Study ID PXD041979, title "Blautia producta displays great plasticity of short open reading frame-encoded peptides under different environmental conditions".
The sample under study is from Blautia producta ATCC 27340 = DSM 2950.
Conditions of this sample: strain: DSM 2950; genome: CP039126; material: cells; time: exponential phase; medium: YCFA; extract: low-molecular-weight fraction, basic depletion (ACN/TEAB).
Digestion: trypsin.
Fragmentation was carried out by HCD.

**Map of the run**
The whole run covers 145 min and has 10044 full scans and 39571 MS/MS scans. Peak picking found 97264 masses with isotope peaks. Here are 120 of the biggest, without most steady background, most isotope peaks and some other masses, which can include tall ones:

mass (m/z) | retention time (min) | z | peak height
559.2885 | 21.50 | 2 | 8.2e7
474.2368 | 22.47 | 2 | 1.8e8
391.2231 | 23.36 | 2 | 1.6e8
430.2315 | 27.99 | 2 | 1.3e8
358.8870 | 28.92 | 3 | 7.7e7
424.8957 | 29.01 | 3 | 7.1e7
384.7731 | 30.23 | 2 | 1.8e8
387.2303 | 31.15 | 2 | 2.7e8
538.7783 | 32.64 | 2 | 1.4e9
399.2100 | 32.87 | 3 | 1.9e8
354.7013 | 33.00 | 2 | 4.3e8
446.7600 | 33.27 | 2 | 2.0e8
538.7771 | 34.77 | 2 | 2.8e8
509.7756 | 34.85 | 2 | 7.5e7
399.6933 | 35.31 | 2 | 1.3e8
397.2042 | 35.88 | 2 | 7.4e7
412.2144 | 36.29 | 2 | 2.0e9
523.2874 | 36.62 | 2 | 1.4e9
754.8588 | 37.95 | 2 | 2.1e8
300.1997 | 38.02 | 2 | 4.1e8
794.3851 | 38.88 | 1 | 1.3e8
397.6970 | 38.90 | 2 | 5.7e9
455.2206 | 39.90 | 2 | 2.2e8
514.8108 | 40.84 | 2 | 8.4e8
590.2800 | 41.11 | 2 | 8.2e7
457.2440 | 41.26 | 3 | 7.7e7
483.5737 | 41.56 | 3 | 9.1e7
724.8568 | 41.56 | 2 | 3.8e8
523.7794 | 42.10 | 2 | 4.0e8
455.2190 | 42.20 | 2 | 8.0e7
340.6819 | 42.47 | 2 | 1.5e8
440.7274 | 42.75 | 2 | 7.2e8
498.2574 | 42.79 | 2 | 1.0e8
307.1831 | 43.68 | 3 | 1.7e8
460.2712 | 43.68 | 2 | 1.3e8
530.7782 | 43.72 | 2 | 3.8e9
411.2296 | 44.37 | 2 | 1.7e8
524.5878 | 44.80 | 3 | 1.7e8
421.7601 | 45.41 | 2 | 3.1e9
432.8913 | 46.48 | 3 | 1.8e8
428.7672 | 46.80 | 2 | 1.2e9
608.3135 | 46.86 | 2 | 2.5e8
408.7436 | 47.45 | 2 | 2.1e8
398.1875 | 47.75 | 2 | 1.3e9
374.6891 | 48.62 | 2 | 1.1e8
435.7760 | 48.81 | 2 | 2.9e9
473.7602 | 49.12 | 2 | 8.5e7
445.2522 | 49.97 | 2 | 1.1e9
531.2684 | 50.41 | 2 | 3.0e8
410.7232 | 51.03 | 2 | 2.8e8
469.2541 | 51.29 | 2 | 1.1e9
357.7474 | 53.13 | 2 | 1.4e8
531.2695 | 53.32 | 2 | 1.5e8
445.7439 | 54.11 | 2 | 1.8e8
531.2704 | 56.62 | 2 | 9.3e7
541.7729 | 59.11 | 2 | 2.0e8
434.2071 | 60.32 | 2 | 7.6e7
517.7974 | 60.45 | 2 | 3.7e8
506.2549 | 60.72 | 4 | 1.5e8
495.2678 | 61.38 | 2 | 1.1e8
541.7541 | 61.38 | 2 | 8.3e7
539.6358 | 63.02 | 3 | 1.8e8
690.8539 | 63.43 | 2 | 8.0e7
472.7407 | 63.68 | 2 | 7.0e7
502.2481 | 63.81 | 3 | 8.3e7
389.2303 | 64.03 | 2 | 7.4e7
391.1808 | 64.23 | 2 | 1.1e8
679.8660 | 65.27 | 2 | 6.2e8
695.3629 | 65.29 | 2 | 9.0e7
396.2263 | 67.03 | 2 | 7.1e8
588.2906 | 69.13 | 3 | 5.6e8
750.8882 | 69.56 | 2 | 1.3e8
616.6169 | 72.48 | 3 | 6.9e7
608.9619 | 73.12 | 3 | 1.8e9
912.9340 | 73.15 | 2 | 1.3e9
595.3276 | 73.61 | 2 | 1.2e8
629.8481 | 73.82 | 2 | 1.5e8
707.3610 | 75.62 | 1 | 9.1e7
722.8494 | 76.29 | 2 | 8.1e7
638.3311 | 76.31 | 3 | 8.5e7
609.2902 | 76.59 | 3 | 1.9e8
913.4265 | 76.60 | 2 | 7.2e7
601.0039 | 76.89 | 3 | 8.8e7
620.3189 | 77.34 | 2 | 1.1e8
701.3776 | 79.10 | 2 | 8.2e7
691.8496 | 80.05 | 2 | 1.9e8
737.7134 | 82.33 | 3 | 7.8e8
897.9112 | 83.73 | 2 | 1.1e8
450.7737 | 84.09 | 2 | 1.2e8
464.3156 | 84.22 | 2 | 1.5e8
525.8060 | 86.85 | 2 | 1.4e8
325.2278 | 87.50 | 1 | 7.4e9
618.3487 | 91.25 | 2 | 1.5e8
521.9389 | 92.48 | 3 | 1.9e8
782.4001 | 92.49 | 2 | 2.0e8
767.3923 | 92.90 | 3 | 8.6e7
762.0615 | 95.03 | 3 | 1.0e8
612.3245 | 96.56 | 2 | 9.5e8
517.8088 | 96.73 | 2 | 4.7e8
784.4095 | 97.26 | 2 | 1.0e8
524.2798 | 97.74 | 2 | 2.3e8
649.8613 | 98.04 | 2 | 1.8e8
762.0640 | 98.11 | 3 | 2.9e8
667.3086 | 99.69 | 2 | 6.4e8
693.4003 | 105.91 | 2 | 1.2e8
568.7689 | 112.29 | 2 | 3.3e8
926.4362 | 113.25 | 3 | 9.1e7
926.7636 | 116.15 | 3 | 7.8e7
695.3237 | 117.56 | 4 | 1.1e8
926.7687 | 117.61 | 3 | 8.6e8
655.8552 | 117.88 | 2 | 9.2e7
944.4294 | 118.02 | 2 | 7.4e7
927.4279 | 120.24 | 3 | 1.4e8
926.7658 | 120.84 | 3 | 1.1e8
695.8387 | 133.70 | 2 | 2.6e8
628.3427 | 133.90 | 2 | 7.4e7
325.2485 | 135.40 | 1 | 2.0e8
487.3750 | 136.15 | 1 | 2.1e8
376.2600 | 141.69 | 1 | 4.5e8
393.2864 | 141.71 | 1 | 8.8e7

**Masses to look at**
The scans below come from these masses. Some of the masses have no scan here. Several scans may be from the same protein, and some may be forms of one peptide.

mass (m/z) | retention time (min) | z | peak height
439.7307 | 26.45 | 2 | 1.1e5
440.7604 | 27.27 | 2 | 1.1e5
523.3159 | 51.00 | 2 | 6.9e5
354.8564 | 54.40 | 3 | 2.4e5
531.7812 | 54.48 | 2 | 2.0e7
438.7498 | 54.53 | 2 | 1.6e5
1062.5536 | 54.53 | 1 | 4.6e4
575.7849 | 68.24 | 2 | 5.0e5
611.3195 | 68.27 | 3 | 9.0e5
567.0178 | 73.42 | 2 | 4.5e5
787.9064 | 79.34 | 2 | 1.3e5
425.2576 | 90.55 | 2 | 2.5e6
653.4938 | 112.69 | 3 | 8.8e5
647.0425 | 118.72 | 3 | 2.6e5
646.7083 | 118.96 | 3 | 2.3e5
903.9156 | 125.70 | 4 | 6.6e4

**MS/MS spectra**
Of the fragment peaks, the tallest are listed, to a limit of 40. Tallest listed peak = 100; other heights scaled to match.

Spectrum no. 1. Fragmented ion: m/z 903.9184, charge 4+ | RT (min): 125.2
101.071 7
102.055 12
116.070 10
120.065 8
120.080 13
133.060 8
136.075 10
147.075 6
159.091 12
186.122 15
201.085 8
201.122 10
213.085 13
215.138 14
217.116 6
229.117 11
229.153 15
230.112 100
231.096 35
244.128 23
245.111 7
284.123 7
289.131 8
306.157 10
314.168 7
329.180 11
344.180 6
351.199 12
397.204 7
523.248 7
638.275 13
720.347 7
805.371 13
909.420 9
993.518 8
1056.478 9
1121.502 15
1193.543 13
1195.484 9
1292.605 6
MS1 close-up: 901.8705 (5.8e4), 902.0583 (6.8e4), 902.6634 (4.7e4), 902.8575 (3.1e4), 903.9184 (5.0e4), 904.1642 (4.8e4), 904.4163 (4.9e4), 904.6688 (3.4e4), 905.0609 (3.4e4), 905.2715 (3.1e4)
Ranked matches: not identified

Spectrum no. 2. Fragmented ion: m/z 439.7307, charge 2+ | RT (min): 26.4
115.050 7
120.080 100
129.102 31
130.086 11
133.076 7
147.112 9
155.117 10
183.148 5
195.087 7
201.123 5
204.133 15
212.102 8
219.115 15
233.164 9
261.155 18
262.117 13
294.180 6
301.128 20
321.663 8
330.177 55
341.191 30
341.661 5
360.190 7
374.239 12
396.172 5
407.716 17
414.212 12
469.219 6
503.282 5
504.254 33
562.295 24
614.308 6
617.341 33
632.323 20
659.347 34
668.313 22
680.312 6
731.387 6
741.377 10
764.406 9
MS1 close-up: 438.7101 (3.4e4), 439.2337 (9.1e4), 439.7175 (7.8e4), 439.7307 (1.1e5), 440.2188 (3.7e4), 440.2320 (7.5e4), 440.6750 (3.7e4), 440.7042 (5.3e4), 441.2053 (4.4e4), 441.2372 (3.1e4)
Ranked matches:
- GGFIYHGK (99%)
From: Large ribosomal subunit protein uL18 (rplR, A0ABX6JBS1)
Fragment ions: 115.050: b(2), 120.080: F immonium, 129.102: y(1)-H2O, 130.086: y(1)-NH3, 147.112: y(1), 204.133: y(2), 262.117: b(3), 341.191: y(3), 414.212: internal IYH, 504.254: y(4), 617.341: y(5), 764.406: y(6)

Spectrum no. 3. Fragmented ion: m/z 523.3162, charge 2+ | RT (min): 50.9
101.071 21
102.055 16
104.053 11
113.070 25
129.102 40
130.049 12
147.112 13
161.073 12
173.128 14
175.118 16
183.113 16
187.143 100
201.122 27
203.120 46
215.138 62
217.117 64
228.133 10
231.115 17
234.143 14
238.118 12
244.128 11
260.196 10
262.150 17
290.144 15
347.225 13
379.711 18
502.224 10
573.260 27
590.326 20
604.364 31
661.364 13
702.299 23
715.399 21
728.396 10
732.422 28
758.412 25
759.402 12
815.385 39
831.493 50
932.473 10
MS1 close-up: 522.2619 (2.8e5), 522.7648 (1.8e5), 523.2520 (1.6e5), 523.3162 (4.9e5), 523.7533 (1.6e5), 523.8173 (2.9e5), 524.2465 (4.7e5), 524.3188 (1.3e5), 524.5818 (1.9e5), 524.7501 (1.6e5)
Ranked matches:
- TLVQSGIISK (99%)
From: Replication protein A C-terminal domain-containing protein (GXM18_27275, A0ABX6JFC1)
Fragment ions: 101.071: Q immonium, 129.102: y(1)-H2O, 147.112: y(1), 173.128: internal IS-CO, 183.113: internal IS-H2O, 187.143: a(2), 201.122: internal IS, 215.138: b(2), 217.117: y(2)-NH3, 228.133: internal VQ, 234.143: y(2), 347.225: y(3), 604.364: y(6), 715.399: y(7)-NH3, 732.422: y(7), 831.493: y(8)

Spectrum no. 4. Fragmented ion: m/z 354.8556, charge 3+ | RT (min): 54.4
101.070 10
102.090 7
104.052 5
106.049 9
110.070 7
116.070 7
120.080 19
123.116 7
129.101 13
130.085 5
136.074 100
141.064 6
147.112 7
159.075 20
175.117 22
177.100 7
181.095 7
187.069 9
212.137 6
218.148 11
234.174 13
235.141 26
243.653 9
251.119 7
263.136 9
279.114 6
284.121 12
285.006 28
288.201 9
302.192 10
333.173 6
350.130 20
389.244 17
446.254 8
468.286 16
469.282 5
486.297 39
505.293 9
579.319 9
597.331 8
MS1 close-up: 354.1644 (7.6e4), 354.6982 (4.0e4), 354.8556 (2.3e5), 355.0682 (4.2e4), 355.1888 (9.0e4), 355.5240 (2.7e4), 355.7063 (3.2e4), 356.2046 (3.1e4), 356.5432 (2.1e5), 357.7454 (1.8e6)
Ranked matches:
- DAYVQPTLR (90%)
From: Replication protein A C-terminal domain-containing protein (GXM18_27275, A0ABX6JFC1)
Fragment ions: 101.070: Q immonium, 136.074: Y immonium, 159.075: a(2), 175.117: y(1), 187.069: b(2), 235.141: y(4)-NH3^2+, 243.653: y(4)^2+, 263.136: internal YV, 288.201: y(2), 350.130: b(3), 389.244: y(3), 468.286: y(4)-H2O, 486.297: y(4), 597.331: y(5)-NH3

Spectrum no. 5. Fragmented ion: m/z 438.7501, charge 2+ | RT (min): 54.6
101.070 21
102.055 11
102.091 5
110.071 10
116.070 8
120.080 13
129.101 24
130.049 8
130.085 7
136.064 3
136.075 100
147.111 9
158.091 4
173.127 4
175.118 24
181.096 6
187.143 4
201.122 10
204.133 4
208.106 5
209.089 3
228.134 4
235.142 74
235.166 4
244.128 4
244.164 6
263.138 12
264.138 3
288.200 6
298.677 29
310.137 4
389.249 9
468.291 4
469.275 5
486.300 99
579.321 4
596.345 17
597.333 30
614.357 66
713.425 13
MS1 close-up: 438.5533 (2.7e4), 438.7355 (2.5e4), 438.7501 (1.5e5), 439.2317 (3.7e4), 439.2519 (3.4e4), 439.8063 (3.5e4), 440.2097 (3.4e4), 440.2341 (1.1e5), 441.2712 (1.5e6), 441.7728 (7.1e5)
Relative to scan 4, this peptide measures about 186.06 Da lighter. The peaks in common include scan 4's y(1), y(2), y(3) and y(4).
Ranked matches:
- YVQPTLR (99%)
From: Replication protein A C-terminal domain-containing protein (GXM18_27275, A0ABX6JFC1)
Fragment ions: 101.070: Q immonium, 136.075: Y immonium, 158.091: y(1)-NH3, 175.118: y(1), 228.134: internal VQ, 235.142: a(2), 263.138: b(2), 288.200: y(2), 298.677: y(5)-H2O^2+, 389.249: y(3), 468.291: y(4)-H2O, 469.275: y(4)-NH3, 486.300: y(4), 596.345: y(5)-H2O, 597.333: y(5)-NH3, 614.357: y(5), 713.425: y(6)

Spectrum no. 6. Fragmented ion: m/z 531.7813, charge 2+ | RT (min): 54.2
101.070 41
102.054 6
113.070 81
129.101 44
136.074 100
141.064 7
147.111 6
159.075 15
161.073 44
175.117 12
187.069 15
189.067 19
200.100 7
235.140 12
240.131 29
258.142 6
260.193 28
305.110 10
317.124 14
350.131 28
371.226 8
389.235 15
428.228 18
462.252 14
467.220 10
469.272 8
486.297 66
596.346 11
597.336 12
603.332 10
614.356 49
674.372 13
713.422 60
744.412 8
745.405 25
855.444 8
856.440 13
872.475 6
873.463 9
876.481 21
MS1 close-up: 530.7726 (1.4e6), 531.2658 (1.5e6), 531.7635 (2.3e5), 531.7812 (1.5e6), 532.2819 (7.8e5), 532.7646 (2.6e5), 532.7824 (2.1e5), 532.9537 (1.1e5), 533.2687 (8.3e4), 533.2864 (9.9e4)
The same neutral mass as scan 4, in a different charge state and at about the same time. Shared peaks include scan 4's b(2), b(3), y(1) and y(4).
Ranked matches:
- DAYVQPTLR (99%)
From: Replication protein A C-terminal domain-containing protein (GXM18_27275, A0ABX6JFC1)
Fragment ions: 101.070: Q immonium, 136.074: Y immonium, 159.075: a(2), 175.117: y(1), 187.069: b(2), 235.140: y(4)-NH3^2+, 350.131: b(3), 469.272: y(4)-NH3, 486.297: y(4), 596.346: y(5)-H2O, 614.356: y(5), 713.422: y(6), 876.481: y(7)

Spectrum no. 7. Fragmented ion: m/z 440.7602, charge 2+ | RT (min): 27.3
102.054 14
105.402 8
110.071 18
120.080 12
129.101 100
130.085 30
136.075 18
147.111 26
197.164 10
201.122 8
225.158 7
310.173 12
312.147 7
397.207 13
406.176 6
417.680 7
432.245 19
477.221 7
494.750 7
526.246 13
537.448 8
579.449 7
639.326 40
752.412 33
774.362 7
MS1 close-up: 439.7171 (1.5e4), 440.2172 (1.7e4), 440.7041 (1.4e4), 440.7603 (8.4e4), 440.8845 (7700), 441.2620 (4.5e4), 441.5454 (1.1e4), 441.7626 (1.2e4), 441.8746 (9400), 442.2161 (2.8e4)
Ranked matches:
- KLLESYK (99%)
From: Rubrerythrin family protein (GXM18_15305, A0ABX6J9F1)
Fragment ions: 102.054: E immonium, 129.101: y(1)-H2O, 130.085: y(1)-NH3, 136.075: Y immonium, 147.111: y(1), 225.158: b(2)-NH3, 310.173: y(2), 397.207: y(3), 432.245: prec-NH3^2+, 526.246: y(4), 639.326: y(5), 752.412: y(6)

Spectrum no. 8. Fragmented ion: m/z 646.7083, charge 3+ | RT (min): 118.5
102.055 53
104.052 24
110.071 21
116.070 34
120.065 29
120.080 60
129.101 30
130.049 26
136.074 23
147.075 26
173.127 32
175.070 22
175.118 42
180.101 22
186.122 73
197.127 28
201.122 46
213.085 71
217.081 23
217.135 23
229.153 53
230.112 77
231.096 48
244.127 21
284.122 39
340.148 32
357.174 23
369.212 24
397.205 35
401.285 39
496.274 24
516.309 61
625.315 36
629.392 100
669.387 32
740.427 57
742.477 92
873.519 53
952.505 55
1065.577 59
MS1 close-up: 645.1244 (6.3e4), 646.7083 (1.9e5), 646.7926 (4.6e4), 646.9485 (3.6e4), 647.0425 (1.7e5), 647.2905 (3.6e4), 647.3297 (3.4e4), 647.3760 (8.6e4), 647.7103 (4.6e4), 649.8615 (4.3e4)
Ranked matches:
- KIQAEVAPDLMLLDLLR (99%)
From: 2Fe-2S iron-sulfur cluster binding domain-containing protein (GXM18_19135, A0ABX6JBA4)
Fragment ions: 102.055: E immonium, 104.052: M immonium, 175.118: y(1), 284.122: internal APD, 397.205: internal EVAP, 401.285: y(3), 516.309: y(4), 629.392: y(5), 669.387: b(6), 740.427: b(7), 742.477: y(6), 873.519: y(7), 952.505: b(9), 1065.577: b(10)

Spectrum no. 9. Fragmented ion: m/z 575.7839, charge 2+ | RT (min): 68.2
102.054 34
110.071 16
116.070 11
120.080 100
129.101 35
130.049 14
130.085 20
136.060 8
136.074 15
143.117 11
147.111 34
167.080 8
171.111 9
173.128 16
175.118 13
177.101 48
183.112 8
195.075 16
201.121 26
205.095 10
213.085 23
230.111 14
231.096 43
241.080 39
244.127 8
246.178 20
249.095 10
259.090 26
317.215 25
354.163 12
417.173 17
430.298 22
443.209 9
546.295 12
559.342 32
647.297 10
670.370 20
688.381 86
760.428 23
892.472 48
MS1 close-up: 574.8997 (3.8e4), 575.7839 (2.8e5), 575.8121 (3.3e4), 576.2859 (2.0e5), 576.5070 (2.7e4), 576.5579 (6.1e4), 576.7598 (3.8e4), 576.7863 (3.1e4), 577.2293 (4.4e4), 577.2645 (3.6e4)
Ranked matches:
- EEGFEELAVK (99%)
From: Rubrerythrin family protein (GXM18_15305, A0ABX6J9F1)
Fragment ions: 102.054: a(1), 120.080: F immonium, 129.101: y(1)-H2O, 130.085: y(1)-NH3, 143.117: internal AV-CO, 147.111: y(1), 171.111: internal AV, 177.101: internal GF-CO, 205.095: internal GF, 231.096: a(2), 241.080: b(2)-H2O, 246.178: y(2), 259.090: b(2), 317.215: y(3), 430.298: y(4), 443.209: internal EELA, 559.342: y(5), 670.370: y(6)-H2O, 688.381: y(6), 892.472: y(8)

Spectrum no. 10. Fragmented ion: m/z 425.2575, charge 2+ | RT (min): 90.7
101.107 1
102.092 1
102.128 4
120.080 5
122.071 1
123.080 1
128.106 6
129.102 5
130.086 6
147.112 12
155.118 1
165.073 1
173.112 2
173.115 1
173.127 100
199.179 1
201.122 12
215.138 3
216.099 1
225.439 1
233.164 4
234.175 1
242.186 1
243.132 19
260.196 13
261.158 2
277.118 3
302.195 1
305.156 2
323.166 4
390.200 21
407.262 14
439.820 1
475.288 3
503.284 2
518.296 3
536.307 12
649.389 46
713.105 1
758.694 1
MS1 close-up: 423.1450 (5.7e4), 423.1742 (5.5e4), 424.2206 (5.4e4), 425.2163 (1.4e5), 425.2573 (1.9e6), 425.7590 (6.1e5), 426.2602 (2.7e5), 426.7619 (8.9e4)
Ranked matches:
- SILEFLK (98%)
From: 2Fe-2S iron-sulfur cluster binding domain-containing protein (GXM18_19135, A0ABX6JBA4)
Fragment ions: 101.107: K immonium, 120.080: F immonium, 129.102: y(1)-H2O, 130.086: y(1)-NH3, 147.112: y(1), 173.127: a(2), 201.122: b(2), 215.138: internal LE-CO, 233.164: internal FL-CO, 242.186: y(2)-H2O, 243.132: internal LE, 260.196: y(2), 261.158: internal FL, 277.118: internal EF, 390.200: internal LEF, 407.262: y(3), 503.284: internal ILEF, 518.296: y(4)-H2O, 536.307: y(4), 649.389: y(5)

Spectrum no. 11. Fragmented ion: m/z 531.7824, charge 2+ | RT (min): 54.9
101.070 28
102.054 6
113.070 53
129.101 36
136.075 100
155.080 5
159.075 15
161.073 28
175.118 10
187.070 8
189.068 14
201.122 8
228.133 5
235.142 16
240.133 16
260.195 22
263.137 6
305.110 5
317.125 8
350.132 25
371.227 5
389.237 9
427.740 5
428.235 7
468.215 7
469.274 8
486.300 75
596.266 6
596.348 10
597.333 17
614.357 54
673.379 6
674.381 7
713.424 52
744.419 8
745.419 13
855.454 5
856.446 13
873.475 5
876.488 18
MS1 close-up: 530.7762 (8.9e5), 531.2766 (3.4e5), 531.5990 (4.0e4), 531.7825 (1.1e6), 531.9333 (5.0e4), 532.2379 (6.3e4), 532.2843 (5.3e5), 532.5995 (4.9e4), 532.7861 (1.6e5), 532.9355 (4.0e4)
Same precursor as scan 6. The peaks in common include that scan's b(2), b(3), y(1), y(4), y(5), y(6) and y(7).
Ranked matches:
- DAYVQPTLR (99%)
From: Replication protein A C-terminal domain-containing protein (GXM18_27275, A0ABX6JFC1)
Fragment ions: 101.070: Q immonium, 136.075: Y immonium, 159.075: a(2), 175.118: y(1), 187.070: b(2), 228.133: internal VQ, 235.142: y(4)-NH3^2+, 263.137: internal YV, 350.132: b(3), 469.274: y(4)-NH3, 486.300: y(4), 596.348: y(5)-H2O, 597.333: y(5)-NH3, 614.357: y(5), 713.424: y(6), 876.488: y(7)

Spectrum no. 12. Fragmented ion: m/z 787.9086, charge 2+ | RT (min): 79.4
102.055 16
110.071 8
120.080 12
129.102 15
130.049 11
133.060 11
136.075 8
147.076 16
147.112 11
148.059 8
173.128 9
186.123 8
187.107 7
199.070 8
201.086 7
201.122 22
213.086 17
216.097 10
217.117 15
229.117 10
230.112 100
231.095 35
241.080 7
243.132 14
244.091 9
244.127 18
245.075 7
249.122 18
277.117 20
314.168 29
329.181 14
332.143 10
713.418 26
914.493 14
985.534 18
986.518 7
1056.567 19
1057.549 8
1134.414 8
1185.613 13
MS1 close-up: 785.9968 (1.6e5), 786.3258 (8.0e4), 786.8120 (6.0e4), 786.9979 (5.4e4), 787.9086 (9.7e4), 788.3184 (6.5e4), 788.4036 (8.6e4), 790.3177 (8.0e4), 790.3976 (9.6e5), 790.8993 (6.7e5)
Ranked matches:
- EFIEAASNPNLLEK (99%)
From: Uncharacterized protein (GXM18_19755, A0ABX6JFK9)
Fragment ions: 102.055: a(1), 120.080: F immonium, 129.102: y(1)-H2O, 147.112: y(1), 230.112: internal AAS, 249.122: a(2), 277.117: b(2), 314.168: internal IEA, 713.418: y(6), 914.493: y(8), 985.534: y(9), 1056.567: y(10), 1185.613: y(11)

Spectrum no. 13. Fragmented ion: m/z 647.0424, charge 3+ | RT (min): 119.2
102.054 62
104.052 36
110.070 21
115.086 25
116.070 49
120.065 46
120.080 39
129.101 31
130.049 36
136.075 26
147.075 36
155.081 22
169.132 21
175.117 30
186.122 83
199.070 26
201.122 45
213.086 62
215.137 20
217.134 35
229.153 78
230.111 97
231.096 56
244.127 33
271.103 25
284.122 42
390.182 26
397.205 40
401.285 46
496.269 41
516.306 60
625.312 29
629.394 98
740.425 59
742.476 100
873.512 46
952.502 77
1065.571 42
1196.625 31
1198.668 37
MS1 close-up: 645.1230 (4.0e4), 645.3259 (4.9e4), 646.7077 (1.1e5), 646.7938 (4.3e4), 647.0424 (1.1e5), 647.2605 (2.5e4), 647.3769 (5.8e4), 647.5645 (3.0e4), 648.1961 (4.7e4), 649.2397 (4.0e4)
Ranked matches:
- KIQAEVAPDLMLLDLLR via the M+1 peak (99%)
From: 2Fe-2S iron-sulfur cluster binding domain-containing protein (GXM18_19135, A0ABX6JBA4)
Fragment ions: 102.054: E immonium, 104.052: M immonium, 175.117: y(1), 284.122: internal APD, 397.205: internal EVAP, 401.285: y(3), 516.306: y(4), 629.394: y(5), 740.425: b(7), 742.476: y(6), 873.512: y(7), 952.502: b(9), 1196.625: b(11), 1198.668: y(10)

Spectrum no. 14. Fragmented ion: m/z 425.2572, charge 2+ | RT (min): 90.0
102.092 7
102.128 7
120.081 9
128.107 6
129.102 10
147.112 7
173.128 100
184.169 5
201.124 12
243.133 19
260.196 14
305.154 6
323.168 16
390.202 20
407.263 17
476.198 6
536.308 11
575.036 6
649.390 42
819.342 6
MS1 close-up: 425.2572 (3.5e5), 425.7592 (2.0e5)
Same precursor as scan 10. The peaks in common include scan 10's b(2), y(1), y(2), y(3), y(4) and y(5).
Ranked matches:
- SILEFLK (99%)
From: 2Fe-2S iron-sulfur cluster binding domain-containing protein (GXM18_19135, A0ABX6JBA4)
Fragment ions: 120.081: F immonium, 129.102: y(1)-H2O, 147.112: y(1), 173.128: a(2), 201.124: b(2), 243.133: internal LE, 260.196: y(2), 390.202: internal LEF, 407.263: y(3), 536.308: y(4), 649.390: y(5)

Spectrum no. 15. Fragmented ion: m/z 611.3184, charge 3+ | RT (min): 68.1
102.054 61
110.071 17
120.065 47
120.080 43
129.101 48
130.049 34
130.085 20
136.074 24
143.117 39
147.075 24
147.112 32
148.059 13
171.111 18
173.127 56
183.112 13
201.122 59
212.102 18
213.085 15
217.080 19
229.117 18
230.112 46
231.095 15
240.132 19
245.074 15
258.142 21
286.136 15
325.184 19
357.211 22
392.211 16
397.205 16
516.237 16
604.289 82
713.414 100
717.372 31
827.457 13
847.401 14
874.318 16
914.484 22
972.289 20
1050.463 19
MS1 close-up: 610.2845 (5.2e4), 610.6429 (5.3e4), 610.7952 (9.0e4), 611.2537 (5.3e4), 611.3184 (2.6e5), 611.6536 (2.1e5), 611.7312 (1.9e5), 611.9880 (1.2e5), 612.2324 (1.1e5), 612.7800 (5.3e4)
Relative to scan 12, the neutral mass is about 257.13 Da heavier. Recurring here: that scan's y(1), y(6) and y(8).
Ranked matches:
- EKEFIEAASNPNLLEK (90%)
From: Uncharacterized protein (GXM18_19755, A0ABX6JFK9)
Fragment ions: 102.054: a(1), 120.080: F immonium, 129.101: y(1)-H2O, 130.085: y(1)-NH3, 147.112: y(1), 212.102: internal AAS-H2O, 230.112: internal AAS, 240.132: b(2)-H2O, 258.142: b(2), 325.184: internal PNL, 357.211: y(6)^2+, 516.237: b(4)-H2O, 713.414: y(6), 827.457: y(7), 914.484: y(8)

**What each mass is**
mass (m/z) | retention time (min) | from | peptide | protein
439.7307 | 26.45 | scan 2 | GGFIYHGK | rplR
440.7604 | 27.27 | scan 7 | KLLESYK | Rubrerythrin family protein (A0ABX6J9F1)
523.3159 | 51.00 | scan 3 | TLVQSGIISK | Replication protein A C-terminal domain-containing protein (A0ABX6JFC1)
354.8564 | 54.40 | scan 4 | DAYVQPTLR | Replication protein A C-terminal domain-containing protein (A0ABX6JFC1)
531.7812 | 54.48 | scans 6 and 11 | DAYVQPTLR | Replication protein A C-terminal domain-containing protein (A0ABX6JFC1)
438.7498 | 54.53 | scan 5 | YVQPTLR | Replication protein A C-terminal domain-containing protein (A0ABX6JFC1)
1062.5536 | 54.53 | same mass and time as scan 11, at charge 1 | DAYVQPTLR | Replication protein A C-terminal domain-containing protein (A0ABX6JFC1)
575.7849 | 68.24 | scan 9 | EEGFEELAVK | Rubrerythrin family protein (A0ABX6J9F1)
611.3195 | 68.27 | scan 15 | EKEFIEAASNPNLLEK | Uncharacterized protein (A0ABX6JFK9)
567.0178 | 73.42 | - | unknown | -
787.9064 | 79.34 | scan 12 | EFIEAASNPNLLEK | Uncharacterized protein (A0ABX6JFK9)
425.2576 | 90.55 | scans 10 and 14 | SILEFLK | 2Fe-2S iron-sulfur cluster binding domain-containing protein (A0ABX6JBA4)
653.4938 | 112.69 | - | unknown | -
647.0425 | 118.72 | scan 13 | KIQAEVAPDLMLLDLLR via the M+1 peak | 2Fe-2S iron-sulfur cluster binding domain-containing protein (A0ABX6JBA4)
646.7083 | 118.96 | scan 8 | KIQAEVAPDLMLLDLLR | 2Fe-2S iron-sulfur cluster binding domain-containing protein (A0ABX6JBA4)
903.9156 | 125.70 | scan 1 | unknown | -

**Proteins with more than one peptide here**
- Scans 3, 4, 5, 6 and 11: 3 peptides of Replication protein A C-terminal domain-containing protein (GXM18_27275, A0ABX6JFC1). These scans cover residues 86-104 of its 106 residues.
- Scans 7 and 9: 2 peptides of Rubrerythrin family protein (GXM18_15305, A0ABX6J9F1). These scans cover residues 98-107 and 124-130 of its 178 residues.
- Scans 8, 10, 13 and 14: 2 peptides of 2Fe-2S iron-sulfur cluster binding domain-containing protein (GXM18_19135, A0ABX6JBA4). These scans cover residues 11-27 and 141-147 of its 159 residues.
- Scans 12 and 15: 2 peptides of Uncharacterized protein (GXM18_19755, A0ABX6JFK9). These scans cover residues 35-50 of its 57 residues.